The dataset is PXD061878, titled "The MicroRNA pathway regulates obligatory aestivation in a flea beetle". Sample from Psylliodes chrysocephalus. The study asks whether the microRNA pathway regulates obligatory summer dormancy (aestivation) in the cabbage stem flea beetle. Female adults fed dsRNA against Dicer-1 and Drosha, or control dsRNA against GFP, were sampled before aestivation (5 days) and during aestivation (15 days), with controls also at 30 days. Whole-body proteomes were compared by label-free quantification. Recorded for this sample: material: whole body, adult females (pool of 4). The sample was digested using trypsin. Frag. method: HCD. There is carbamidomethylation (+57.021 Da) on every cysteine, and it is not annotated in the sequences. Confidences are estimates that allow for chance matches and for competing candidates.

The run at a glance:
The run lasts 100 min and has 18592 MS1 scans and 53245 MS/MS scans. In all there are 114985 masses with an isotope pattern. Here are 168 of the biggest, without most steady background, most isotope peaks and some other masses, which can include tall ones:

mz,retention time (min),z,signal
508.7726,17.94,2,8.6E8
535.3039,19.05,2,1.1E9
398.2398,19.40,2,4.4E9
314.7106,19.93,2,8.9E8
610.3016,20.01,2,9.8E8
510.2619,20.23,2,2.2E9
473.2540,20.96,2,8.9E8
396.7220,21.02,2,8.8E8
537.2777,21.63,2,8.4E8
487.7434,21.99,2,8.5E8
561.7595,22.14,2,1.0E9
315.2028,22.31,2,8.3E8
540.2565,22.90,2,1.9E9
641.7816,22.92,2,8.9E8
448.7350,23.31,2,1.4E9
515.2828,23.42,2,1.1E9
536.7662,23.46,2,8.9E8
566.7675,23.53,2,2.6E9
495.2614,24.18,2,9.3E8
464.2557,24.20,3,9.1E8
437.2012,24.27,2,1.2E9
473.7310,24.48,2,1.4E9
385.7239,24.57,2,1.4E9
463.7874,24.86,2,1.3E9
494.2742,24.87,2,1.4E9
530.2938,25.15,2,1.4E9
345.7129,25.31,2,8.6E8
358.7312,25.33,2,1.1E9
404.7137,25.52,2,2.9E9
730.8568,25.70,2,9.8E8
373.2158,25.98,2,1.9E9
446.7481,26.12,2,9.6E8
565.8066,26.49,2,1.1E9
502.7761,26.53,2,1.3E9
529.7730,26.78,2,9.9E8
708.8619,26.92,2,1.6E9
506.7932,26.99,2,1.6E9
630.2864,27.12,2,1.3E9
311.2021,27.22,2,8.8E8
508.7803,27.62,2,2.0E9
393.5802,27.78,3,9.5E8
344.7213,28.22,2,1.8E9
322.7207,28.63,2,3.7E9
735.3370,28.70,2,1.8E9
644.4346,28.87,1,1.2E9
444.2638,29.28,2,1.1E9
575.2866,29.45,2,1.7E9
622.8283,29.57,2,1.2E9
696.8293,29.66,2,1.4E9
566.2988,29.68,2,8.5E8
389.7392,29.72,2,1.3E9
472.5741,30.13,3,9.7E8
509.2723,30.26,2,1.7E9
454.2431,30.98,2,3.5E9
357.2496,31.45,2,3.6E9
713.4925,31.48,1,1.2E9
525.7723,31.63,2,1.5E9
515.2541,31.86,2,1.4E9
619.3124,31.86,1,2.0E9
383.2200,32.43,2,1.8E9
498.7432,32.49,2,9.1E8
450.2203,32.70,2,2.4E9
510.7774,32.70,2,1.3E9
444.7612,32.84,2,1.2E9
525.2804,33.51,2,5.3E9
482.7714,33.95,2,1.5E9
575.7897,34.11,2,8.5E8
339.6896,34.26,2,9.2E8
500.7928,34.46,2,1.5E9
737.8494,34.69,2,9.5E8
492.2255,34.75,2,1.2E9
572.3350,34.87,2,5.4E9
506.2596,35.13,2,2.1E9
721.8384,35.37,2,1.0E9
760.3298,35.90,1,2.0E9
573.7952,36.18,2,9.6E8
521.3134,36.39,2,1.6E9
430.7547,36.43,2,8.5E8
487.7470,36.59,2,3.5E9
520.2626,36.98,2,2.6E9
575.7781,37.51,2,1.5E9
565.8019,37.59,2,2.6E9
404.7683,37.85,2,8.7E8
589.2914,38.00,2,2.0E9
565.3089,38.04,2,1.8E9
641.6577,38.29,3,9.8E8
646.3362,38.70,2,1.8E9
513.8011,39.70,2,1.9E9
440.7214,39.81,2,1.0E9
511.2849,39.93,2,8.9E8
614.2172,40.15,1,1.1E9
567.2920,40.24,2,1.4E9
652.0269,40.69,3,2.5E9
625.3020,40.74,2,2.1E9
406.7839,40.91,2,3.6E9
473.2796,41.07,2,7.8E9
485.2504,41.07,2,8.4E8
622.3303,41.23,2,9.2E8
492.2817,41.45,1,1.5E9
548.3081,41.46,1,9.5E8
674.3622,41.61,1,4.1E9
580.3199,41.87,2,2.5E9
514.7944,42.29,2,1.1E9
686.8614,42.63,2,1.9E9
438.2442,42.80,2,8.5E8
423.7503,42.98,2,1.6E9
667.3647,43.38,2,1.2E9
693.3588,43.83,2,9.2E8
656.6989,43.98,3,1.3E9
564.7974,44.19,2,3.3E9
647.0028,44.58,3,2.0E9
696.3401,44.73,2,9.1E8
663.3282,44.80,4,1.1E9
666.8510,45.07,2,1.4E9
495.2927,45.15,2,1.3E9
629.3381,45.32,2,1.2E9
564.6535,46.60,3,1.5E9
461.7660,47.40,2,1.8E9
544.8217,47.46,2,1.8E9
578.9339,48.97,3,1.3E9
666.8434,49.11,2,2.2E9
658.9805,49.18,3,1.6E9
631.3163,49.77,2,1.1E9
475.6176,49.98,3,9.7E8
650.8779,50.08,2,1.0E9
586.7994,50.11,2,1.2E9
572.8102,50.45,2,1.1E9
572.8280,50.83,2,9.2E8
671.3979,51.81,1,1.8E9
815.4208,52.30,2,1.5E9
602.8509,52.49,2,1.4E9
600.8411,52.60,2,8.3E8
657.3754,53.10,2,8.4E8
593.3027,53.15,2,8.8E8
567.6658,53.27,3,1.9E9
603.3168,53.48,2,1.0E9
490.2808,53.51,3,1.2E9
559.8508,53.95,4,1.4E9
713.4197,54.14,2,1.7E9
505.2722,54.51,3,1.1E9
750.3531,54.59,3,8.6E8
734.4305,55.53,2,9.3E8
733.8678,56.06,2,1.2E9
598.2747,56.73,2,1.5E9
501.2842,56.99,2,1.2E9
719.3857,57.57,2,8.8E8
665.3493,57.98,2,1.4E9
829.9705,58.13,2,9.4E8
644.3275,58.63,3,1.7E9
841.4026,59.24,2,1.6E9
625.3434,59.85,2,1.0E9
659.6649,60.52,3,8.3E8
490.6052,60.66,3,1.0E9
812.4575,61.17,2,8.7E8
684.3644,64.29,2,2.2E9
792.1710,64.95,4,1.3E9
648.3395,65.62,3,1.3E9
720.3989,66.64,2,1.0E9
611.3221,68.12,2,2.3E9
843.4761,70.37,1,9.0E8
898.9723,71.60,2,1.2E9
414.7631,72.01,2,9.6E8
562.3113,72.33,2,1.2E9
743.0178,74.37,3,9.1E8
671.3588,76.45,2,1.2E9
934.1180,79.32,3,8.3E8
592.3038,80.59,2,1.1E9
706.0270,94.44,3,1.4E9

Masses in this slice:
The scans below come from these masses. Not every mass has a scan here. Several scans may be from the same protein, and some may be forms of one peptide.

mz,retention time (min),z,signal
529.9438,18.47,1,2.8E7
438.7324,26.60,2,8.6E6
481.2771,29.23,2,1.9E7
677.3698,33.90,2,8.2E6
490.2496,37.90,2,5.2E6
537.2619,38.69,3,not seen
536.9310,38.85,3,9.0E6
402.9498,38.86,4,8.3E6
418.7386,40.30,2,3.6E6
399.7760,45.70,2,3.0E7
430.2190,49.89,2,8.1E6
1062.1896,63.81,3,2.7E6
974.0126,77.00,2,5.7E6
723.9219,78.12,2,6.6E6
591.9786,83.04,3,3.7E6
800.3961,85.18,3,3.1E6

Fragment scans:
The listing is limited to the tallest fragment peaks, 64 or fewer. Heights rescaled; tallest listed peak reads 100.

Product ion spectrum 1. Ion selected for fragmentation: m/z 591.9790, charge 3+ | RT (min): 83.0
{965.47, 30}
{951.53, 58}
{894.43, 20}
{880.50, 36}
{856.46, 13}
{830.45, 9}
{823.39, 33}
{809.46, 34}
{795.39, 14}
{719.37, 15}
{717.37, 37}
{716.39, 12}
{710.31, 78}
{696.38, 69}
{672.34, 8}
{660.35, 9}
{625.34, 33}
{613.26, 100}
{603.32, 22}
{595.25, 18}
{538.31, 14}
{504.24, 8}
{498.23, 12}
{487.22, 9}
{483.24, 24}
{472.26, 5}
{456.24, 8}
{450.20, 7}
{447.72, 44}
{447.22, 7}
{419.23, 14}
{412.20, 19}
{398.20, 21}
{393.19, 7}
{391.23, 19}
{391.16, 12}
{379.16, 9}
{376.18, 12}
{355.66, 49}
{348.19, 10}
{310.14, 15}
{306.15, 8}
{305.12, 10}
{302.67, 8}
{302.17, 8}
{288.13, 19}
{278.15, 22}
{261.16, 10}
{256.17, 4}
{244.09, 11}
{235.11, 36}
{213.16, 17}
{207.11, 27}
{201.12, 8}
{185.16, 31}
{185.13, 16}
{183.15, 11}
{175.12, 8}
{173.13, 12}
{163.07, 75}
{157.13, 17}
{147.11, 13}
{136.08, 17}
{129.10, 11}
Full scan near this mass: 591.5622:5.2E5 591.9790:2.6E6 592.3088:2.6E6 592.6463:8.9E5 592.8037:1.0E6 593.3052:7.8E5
Candidate peptides:
1. ERPDDPIAALASFLMK: 0.99
Fragment annotation: 129.10 (y1-H2O), 147.11 (y1), 157.13 (IA-CO internal), 185.13 (IA internal), 207.11 (SF-CO internal), 235.11 (SF internal), 256.17 (IAA internal), 261.16 (FL internal), 278.15 (y2), 288.13 (ASF-H2O internal), 306.15 (ASF internal), 348.19 (SFL internal), 355.66 (b6++), 391.23 (y3), 412.20 (b7++), 419.23 (LASF internal), 447.72 (b8++), 483.24 (b9++), 498.23 (b4), 538.31 (y4), 595.25 (b5-H2O), 613.26 (b5), 625.34 (y5), 696.38 (y6), 710.31 (b6), 795.39 (a7), 809.46 (y7), 823.39 (b7), 880.50 (y8), 894.43 (b8), 951.53 (y9), 965.47 (b9)

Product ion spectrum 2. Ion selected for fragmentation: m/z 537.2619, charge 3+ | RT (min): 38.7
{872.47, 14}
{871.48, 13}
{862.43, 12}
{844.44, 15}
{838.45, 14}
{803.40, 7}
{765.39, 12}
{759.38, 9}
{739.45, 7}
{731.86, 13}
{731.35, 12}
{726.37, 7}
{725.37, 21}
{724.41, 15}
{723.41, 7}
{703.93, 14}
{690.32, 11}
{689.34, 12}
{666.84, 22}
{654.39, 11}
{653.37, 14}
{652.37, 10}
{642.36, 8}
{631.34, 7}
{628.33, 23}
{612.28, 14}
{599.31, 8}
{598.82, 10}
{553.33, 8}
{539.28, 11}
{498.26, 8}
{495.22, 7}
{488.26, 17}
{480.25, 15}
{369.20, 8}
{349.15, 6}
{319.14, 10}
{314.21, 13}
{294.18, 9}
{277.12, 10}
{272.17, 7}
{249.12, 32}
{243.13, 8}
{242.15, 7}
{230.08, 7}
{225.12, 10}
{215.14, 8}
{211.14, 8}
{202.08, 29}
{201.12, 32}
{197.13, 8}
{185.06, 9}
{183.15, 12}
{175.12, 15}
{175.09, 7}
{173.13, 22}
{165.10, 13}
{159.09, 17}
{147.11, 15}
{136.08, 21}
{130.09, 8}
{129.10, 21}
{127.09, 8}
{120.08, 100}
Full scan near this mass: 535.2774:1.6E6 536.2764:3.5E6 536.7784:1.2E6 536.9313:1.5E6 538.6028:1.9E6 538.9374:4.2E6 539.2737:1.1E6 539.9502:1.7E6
Candidate peptides:
1. FEDIEHLLNEHGR isolated at M+1: 0.90
Fragment annotation: 120.08 (F immonium), 175.12 (y1), 249.12 (a2), 277.12 (b2), 369.20 (y3), 488.26 (y8++), 495.22 (DIEH internal), 612.28 (y5), 666.84 (y11++), 725.37 (y6), 731.35 (y12++), 731.86 (y12++ M+1), 838.45 (y7)

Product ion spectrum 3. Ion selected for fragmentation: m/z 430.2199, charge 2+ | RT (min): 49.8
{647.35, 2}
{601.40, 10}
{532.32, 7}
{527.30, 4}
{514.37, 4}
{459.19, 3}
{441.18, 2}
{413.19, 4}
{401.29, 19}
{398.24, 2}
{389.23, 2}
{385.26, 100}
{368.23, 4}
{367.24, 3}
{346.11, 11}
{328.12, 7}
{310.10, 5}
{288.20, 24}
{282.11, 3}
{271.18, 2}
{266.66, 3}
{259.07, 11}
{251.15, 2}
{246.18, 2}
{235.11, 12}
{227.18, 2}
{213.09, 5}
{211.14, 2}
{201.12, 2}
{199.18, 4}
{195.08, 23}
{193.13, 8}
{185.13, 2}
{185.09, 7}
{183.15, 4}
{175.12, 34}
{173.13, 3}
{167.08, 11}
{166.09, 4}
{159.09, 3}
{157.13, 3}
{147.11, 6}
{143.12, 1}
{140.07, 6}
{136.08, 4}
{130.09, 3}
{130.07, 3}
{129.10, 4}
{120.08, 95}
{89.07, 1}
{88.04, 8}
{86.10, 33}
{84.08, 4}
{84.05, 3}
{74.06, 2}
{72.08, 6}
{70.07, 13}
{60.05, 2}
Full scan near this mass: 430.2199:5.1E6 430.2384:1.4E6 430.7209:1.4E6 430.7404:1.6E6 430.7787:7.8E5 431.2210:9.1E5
Candidate peptides:
1. [-17.0265]-QTDFPLR: 0.99
Fragment annotation: 70.07 (P immonium), 74.06 (T immonium), 84.05 (a1), 86.10 (L/I immonium), 88.04 (D immonium), 120.08 (F immonium), 175.12 (y1), 183.15 (PL-CO internal), 185.09 (a2), 195.08 (b2-H2O), 211.14 (PL internal), 213.09 (b2), 266.66 (y4++), 271.18 (y2-NH3), 288.20 (y2), 310.10 (b3-H2O), 328.12 (b3), 367.24 (y3-H2O), 368.23 (y3-NH3), 385.26 (y3), 532.32 (y4), 647.35 (y5)

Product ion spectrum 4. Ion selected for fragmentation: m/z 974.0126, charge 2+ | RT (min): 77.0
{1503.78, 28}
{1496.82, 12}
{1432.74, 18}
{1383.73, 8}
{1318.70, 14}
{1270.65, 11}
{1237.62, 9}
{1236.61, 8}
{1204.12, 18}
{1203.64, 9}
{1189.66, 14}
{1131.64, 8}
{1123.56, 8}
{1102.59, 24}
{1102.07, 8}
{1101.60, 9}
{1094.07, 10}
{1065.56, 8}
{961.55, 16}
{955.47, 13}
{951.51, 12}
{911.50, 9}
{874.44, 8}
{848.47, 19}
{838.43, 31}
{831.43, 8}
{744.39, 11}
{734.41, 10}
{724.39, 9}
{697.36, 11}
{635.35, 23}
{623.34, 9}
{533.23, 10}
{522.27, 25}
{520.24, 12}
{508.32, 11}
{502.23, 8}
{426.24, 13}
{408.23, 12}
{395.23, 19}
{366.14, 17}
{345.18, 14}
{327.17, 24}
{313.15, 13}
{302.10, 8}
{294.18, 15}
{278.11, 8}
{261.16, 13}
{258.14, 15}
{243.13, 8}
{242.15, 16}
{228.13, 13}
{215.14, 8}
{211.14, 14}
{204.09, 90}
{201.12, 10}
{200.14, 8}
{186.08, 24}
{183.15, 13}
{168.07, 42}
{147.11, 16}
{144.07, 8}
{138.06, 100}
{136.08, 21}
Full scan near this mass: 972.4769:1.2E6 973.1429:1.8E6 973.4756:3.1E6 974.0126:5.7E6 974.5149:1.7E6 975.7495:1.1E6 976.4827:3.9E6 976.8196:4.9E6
Candidate peptides:
1. SGISVANEDLLNVLNFNK: 0.99
Fragment annotation: 147.11 (y1), 258.14 (b3), 261.16 (y2), 327.17 (b4-H2O), 345.18 (b4), 408.23 (y3), 426.24 (b5-H2O), 522.27 (y4), 635.35 (y5), 734.41 (y6), 831.43 (y7-NH3), 848.47 (y7), 961.55 (y8), 1189.66 (y10), 1318.70 (y11), 1432.74 (y12), 1503.78 (y13)

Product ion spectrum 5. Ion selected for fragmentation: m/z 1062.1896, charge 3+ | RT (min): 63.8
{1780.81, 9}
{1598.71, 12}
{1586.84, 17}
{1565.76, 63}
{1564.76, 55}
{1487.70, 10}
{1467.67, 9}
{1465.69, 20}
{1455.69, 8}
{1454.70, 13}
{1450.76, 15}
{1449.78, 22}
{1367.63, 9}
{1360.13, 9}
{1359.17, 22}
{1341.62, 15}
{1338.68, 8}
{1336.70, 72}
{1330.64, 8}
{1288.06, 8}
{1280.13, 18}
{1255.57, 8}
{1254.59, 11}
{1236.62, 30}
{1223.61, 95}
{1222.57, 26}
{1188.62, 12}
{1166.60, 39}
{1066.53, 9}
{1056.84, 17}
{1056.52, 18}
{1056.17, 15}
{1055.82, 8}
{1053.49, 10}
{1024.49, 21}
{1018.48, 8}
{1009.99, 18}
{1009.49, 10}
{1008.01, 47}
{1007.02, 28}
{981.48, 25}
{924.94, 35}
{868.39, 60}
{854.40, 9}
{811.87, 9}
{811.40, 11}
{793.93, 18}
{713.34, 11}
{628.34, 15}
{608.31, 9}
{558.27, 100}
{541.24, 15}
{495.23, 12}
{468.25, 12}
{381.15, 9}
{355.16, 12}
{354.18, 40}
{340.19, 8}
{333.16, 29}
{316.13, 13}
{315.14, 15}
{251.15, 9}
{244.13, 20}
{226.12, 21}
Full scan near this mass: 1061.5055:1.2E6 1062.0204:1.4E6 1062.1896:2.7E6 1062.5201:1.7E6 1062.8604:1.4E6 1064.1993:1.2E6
Candidate peptides:
1. LPEQGTSPQDDETTVHIIGPFFSVQSAQR: 0.90
Fragment annotation: 226.12 (PQ internal), 251.15 (HI internal), 340.19 (b3), 468.25 (b4), 608.31 (b6-H2O), 713.34 (b7), 793.93 (y14++), 868.39 (b16++), 924.94 (b17++), 981.48 (b18++), 1009.99 (b19++), 1024.49 (y28+++), 1053.49 (b10), 1056.17 (precursor-H2O+++), 1056.52 (precursor-NH3+++), 1066.53 (y19++), 1166.60 (y10), 1223.61 (y11), 1236.62 (y22++), 1280.13 (y23++), 1330.64 (y24++), 1336.70 (y12), 1359.17 (y25++), 1449.78 (y13), 1487.70 (y27++), 1586.84 (y14), 1598.71 (b15)

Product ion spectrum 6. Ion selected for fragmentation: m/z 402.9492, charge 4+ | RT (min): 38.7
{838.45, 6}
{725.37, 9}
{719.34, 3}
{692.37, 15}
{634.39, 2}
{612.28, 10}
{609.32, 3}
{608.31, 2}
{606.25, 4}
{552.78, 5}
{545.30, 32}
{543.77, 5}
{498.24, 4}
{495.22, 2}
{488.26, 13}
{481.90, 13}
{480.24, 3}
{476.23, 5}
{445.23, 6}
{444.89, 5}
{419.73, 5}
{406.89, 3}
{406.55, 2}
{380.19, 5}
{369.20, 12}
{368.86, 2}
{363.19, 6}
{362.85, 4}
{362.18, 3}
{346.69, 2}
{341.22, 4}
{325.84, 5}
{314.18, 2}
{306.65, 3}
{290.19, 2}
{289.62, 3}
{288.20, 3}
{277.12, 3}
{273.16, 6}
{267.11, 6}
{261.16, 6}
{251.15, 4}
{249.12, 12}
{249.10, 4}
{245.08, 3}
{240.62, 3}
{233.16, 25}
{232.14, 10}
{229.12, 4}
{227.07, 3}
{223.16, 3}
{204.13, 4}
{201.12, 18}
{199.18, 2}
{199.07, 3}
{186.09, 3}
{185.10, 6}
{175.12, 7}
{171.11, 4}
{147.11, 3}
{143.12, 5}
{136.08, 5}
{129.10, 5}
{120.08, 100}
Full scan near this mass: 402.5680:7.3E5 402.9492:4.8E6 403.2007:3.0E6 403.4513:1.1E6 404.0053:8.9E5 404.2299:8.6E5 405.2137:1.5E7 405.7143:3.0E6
Candidate peptides:
1. FEDIEHLLNEHGR: 0.99
Fragment annotation: 120.08 (F immonium), 175.12 (y1), 185.10 (y3++), 201.12 (DI-CO internal), 223.16 (HL-CO internal), 227.07 (ED-H2O internal), 229.12 (DI internal), 232.14 (y2), 240.62 (y4-H2O++), 245.08 (ED internal), 249.10 (EH-H2O internal), 249.12 (a2), 251.15 (HL internal), 267.11 (EH internal), 277.12 (b2), 306.65 (y5++), 325.84 (y8+++), 341.22 (LLN internal), 362.18 (IEH-H2O internal), 363.19 (y6++), 368.86 (y9+++), 369.20 (y3), 380.19 (IEH internal), 406.55 (y10+++), 406.89 (y10+++ M+1), 419.73 (y7++), 444.89 (y11+++), 445.23 (y11+++ M+1), 488.26 (y8++), 495.22 (DIEH internal), 498.24 (y4), 543.77 (y9-H2O++), 552.78 (y9++), 609.32 (y10++), 612.28 (y5), 725.37 (y6), 838.45 (y7)

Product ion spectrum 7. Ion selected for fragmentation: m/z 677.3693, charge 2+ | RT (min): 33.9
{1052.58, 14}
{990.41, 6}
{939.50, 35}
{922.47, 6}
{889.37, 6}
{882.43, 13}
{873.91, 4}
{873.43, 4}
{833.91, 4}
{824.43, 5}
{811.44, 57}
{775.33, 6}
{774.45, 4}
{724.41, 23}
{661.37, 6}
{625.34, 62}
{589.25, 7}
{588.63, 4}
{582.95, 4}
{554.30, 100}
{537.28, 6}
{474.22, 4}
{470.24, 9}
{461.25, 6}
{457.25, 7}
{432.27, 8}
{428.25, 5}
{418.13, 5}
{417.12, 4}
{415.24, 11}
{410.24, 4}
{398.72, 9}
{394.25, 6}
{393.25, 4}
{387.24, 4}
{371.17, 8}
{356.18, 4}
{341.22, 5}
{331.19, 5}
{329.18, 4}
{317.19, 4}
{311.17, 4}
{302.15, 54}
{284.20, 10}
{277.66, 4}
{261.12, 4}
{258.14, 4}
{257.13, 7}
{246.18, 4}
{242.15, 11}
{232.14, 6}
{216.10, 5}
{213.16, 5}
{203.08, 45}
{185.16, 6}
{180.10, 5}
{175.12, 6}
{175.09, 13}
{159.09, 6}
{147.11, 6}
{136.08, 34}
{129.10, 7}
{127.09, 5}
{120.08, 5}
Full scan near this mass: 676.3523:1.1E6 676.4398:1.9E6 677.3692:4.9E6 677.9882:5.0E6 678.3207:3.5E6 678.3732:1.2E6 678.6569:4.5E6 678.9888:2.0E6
Candidate peptides:
1. AMVLQSVAPPQGR: 0.99
Fragment annotation: 175.09 (a2), 175.12 (y1), 185.16 (VL-CO internal), 203.08 (b2), 213.16 (VL internal), 216.10 (QS internal), 232.14 (y2), 242.15 (LQ internal), 258.14 (SVA internal), 302.15 (b3), 311.17 (LQS-H2O internal), 329.18 (LQS internal), 341.22 (VLQ internal), 387.24 (a4), 415.24 (b4), 428.25 (VLQS internal), 457.25 (y4), 461.25 (y9-H2O++), 537.28 (y5-NH3), 554.30 (y5), 625.34 (y6), 724.41 (y7), 811.44 (y8), 922.47 (y9-NH3), 939.50 (y9), 1052.58 (y10)

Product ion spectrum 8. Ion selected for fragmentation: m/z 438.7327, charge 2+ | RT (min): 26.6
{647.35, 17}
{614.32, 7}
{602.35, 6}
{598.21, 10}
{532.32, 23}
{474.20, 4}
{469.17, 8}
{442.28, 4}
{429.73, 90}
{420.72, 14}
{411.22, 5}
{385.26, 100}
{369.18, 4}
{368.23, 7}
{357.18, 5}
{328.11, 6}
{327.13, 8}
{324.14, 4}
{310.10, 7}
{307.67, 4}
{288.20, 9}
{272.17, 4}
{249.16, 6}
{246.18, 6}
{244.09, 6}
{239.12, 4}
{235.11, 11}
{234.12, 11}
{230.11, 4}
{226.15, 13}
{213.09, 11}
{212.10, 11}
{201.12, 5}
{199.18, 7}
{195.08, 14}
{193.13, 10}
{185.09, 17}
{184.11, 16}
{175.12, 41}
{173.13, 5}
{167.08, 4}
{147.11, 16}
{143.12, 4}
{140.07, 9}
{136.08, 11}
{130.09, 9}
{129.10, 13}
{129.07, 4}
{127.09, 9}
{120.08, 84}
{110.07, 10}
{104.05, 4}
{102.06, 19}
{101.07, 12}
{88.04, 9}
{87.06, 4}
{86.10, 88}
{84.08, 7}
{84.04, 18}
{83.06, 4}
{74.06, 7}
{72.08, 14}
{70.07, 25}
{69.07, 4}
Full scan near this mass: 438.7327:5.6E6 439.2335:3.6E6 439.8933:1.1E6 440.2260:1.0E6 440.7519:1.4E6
Compared with scan 3, this peptide measures about 17.03 Da heavier. The peaks in common include scan 3's y1, y2, y3, y4 and y5. Shifted by that mass: scan 3's b2 to 230.11.
Candidate peptides:
1. QTDFPLR: 0.99
Fragment annotation: 70.07 (P immonium), 74.06 (T immonium), 84.04 (Q-NH3 immonium), 86.10 (L/I immonium), 88.04 (D immonium), 101.07 (a1), 120.08 (F immonium), 175.12 (y1), 212.10 (b2-H2O), 213.09 (b2-NH3), 230.11 (b2), 288.20 (y2), 327.13 (b3-H2O), 328.11 (b3-NH3), 368.23 (y3-NH3), 385.26 (y3), 429.73 (precursor-H2O++), 474.20 (b4-H2O), 532.32 (y4), 647.35 (y5)

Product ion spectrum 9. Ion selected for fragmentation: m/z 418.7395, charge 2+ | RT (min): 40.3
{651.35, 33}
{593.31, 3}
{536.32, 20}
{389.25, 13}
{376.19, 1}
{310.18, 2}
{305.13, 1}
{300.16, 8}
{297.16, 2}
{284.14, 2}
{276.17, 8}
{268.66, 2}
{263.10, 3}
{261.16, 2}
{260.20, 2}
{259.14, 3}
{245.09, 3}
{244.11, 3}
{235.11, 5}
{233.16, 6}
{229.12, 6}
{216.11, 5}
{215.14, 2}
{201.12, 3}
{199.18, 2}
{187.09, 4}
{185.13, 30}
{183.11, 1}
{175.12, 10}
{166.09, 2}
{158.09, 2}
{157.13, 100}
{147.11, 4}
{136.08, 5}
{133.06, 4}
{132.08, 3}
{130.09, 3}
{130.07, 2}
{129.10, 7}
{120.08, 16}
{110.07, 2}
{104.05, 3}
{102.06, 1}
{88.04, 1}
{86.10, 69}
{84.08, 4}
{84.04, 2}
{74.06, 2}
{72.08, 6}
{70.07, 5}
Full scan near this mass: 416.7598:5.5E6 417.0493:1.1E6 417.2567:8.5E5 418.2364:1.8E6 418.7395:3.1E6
Candidate peptides:
1. ALDFLTR isolated at M+1: 0.98
Fragment annotation: 74.06 (T immonium), 86.10 (L/I immonium), 88.04 (D immonium), 120.08 (F immonium), 157.13 (a2), 158.09 (y1-NH3), 175.12 (y1), 185.13 (b2), 201.12 (LD-CO internal), 215.14 (LT internal), 229.12 (LD internal), 233.16 (FL-CO internal), 235.11 (DF-CO internal), 259.14 (y2-NH3), 261.16 (FL internal), 263.10 (DF internal), 268.66 (y4++), 276.17 (y2), 300.16 (b3), 376.19 (LDF internal), 389.25 (y3), 536.32 (y4), 651.35 (y5)

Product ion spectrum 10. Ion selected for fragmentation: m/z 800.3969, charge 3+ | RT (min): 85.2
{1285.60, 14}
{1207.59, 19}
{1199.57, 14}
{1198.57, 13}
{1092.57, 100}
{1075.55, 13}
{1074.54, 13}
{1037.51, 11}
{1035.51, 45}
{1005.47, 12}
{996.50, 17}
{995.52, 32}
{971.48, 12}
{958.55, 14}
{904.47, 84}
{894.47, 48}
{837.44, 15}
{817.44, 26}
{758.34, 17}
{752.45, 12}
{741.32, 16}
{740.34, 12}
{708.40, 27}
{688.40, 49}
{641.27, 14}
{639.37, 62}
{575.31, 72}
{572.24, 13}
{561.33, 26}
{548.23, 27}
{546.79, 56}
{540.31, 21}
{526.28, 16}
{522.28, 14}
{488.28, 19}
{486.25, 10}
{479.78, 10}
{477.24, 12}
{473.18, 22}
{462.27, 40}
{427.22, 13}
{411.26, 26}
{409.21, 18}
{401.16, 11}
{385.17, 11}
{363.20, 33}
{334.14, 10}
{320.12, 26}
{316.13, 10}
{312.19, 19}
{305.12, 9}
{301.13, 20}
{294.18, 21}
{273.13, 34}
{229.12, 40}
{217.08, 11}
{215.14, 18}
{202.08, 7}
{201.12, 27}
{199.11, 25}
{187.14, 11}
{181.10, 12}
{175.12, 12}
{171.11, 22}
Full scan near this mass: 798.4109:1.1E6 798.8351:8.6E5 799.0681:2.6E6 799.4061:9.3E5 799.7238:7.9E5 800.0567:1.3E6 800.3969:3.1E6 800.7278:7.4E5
Candidate peptides:
1. IDPTLVLDMNSYMSEISNNIK isolated at M+2: 0.98
Fragment annotation: 201.12 (a2), 229.12 (b2), 294.18 (PTL-H2O internal), 312.19 (PTL internal), 316.13 (SNN internal), 409.21 (b4-H2O), 411.26 (PTLV internal), 427.22 (b4), 488.28 (y4), 522.28 (b5-H2O), 540.31 (b5), 575.31 (y5), 639.37 (b6), 688.40 (y6), 752.45 (b7), 817.44 (y7), 904.47 (y8), 1035.51 (y9), 1198.57 (y10), 1199.57 (y10 M+1), 1285.60 (y11)

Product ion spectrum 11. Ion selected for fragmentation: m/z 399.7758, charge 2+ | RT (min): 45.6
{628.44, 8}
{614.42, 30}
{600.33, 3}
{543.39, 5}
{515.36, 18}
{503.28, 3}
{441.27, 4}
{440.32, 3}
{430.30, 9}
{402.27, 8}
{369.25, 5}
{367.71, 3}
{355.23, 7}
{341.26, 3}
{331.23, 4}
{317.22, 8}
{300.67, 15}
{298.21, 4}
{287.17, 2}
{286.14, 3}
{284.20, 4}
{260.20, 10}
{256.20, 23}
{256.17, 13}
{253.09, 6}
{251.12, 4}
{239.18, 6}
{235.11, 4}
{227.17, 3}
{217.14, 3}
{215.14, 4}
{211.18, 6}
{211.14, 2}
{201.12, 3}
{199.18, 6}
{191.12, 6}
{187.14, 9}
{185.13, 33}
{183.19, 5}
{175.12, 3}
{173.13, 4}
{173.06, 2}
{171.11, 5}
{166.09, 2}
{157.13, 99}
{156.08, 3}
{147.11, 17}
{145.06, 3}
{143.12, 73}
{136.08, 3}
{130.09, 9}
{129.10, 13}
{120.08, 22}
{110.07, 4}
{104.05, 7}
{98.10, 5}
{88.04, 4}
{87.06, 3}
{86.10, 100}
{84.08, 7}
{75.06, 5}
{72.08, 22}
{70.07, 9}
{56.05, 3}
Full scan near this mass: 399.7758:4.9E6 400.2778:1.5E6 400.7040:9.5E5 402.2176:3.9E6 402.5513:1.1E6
Candidate peptides:
1. AIALLGLK: 0.99
Fragment annotation: 84.08 (K-NH3 immonium), 86.10 (L/I immonium), 129.10 (y1-H2O), 130.09 (y1-NH3), 143.12 (LG-CO internal), 147.11 (y1), 157.13 (a2), 171.11 (LG internal), 185.13 (b2), 199.18 (LL-CO internal), 227.17 (LL internal), 256.17 (b3), 260.20 (y2), 284.20 (LLG internal), 298.21 (IAL internal), 317.22 (y3), 341.26 (a4), 355.23 (ALLG internal), 369.25 (b4), 430.30 (y4), 543.39 (y5), 614.42 (y6)

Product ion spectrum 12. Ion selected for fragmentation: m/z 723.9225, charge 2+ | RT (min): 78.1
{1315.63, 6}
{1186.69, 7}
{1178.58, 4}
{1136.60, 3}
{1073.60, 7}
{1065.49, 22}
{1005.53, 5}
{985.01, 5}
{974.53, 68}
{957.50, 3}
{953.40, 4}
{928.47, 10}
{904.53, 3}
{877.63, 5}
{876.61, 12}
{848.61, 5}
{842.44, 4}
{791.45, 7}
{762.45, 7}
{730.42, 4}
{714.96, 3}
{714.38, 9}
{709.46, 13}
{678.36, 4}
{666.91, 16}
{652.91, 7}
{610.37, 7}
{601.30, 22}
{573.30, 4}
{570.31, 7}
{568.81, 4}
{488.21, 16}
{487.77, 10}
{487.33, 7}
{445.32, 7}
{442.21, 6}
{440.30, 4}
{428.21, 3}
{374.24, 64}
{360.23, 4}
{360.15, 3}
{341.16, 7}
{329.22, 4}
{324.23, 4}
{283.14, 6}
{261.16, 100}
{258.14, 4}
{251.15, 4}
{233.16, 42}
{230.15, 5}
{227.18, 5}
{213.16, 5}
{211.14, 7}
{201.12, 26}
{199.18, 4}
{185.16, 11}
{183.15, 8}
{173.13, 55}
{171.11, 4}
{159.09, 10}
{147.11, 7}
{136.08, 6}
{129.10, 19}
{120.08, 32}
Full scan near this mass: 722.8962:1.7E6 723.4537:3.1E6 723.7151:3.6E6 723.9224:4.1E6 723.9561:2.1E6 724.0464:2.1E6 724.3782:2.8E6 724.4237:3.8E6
Candidate peptides:
1. FLLVPDFQIINK: 0.99
Fragment annotation: 120.08 (F immonium), 129.10 (y1-H2O), 147.11 (y1), 185.16 (LV-CO internal), 199.18 (LL-CO internal), 213.16 (LV internal), 227.18 (LL internal), 233.16 (a2), 261.16 (b2), 360.15 (PDF internal), 374.24 (b3), 487.33 (y4), 487.77 (y8++), 601.30 (PDFQI internal), 762.45 (y6), 957.50 (y8-NH3), 974.53 (y8), 1073.60 (b9), 1186.69 (b10)

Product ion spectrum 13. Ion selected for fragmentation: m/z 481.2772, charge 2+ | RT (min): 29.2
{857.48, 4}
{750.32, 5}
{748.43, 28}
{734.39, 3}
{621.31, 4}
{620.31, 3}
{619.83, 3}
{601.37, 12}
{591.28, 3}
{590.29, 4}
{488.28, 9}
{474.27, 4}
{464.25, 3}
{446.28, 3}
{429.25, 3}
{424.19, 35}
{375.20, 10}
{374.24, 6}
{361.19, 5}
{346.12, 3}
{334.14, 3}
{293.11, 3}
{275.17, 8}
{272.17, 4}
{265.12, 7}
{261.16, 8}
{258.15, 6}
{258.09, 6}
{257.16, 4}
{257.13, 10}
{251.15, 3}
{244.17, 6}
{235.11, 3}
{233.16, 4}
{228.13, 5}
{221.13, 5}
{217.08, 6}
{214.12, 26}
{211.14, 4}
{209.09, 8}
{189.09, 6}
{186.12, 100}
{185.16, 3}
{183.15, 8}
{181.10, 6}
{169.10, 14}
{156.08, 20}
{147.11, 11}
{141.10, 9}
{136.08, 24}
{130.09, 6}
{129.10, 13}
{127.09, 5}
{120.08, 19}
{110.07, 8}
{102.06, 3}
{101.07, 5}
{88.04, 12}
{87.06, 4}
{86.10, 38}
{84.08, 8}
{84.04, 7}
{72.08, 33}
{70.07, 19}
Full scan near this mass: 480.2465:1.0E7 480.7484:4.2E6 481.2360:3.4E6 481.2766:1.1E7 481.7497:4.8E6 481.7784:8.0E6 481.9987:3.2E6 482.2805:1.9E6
Candidate peptides:
1. NVFNIVQK: 0.90
Fragment annotation: 72.08 (V immonium), 84.04 (Q-NH3 immonium), 84.08 (K-NH3 immonium), 86.10 (L/I immonium), 87.06 (a1), 101.07 (Q immonium), 120.08 (F immonium), 129.10 (y1-H2O), 130.09 (y1-NH3), 147.11 (y1), 186.12 (a2), 214.12 (b2), 228.13 (NI internal), 244.17 (y4++), 257.16 (y2-H2O), 258.15 (y2-NH3), 275.17 (y2), 361.19 (b3), 374.24 (y3), 375.20 (FNI internal), 474.27 (VFNI internal), 601.37 (y5), 748.43 (y6)

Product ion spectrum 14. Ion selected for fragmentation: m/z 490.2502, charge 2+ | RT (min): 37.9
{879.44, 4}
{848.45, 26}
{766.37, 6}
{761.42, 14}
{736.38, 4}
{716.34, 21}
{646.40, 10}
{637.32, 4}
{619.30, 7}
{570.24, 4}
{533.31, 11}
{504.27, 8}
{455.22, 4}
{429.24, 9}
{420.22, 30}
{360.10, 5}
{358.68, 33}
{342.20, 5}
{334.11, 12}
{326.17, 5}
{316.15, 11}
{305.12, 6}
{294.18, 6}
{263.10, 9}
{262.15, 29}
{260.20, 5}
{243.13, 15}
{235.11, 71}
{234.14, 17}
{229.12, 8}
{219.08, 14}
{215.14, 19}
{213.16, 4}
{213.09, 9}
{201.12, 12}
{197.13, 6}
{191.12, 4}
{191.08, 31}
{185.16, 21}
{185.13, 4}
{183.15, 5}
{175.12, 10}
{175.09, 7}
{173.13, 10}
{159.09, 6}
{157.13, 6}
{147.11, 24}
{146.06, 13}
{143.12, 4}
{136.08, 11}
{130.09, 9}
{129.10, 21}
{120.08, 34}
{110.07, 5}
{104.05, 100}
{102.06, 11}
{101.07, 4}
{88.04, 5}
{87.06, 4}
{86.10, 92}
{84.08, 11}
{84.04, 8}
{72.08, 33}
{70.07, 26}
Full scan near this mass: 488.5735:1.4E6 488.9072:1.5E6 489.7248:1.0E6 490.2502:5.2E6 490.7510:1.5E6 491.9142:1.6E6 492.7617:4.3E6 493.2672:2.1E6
Candidate peptides:
1. MSDLIWSK: 0.99
Fragment annotation: 84.08 (K-NH3 immonium), 86.10 (L/I immonium), 88.04 (D immonium), 104.05 (M immonium), 129.10 (y1-H2O), 130.09 (y1-NH3), 147.11 (y1), 159.09 (W immonium), 191.08 (a2), 201.12 (DL-CO internal), 219.08 (b2), 229.12 (DL internal), 234.14 (y2), 316.15 (SDL internal), 334.11 (b3), 342.20 (DLI internal), 420.22 (y3), 429.24 (SDLI internal), 533.31 (y4), 646.40 (y5), 761.42 (y6), 848.45 (y7)

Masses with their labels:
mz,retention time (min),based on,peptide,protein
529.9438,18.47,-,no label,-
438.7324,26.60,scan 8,QTDFPLR,RRM domain-containing protein (A0A9P0G9Z4)
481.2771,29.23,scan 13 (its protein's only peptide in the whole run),NVFNIVQK,Uncharacterized protein (A0A9P0CX69) (rests on one peptide)
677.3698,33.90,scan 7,AMVLQSVAPPQGR,RRM domain-containing protein (A0A9P0G9Z4)
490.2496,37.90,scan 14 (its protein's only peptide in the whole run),MSDLIWSK,LanC-like protein 3 homolog (A0A9P0D7W3) (rests on one peptide)
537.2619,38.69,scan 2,FEDIEHLLNEHGR isolated at M+1,RRM domain-containing protein (A0A9P0G9Z4)
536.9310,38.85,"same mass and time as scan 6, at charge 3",FEDIEHLLNEHGR,RRM domain-containing protein (A0A9P0G9Z4)
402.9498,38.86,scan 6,FEDIEHLLNEHGR,RRM domain-containing protein (A0A9P0G9Z4)
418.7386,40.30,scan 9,ALDFLTR isolated at M+1,Uncharacterized protein (A0A9P0D4P7)
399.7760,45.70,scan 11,AIALLGLK,Uncharacterized protein (A0A9P0D4P7)
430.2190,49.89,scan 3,[-17.0265]-QTDFPLR,RRM domain-containing protein (A0A9P0G9Z4)
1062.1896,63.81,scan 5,LPEQGTSPQDDETTVHIIGPFFSVQSAQR,RRM domain-containing protein (A0A9P0G9Z4)
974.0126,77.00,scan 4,SGISVANEDLLNVLNFNK,Uncharacterized protein (A0A9P0D4P7)
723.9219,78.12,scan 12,FLLVPDFQIINK,Uncharacterized protein (A0A9P0D4P7)
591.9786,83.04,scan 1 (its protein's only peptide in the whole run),ERPDDPIAALASFLMK,Dpy-30-like protein (A0A9P0G918) (rests on one peptide)
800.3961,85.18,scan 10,IDPTLVLDMNSYMSEISNNIK isolated at M+2,Uncharacterized protein (A0A9P0D4P7)

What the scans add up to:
- Scans 2, 3, 5, 6, 7 and 8: 4 peptides of RRM domain-containing protein (PSYICH_LOCUS3163, A0A9P0G9Z4). These scans cover residues 124-136, 210-216, 546-574 and 578-590 of its 612 residues.
- Scans 4, 9, 10, 11 and 12: 5 peptides of Uncharacterized protein (PSYICH_LOCUS13671, A0A9P0D4P7). These scans cover residues 200-211, 389-406, 523-529, 967-987 and 1404-1411 of its 1753 residues.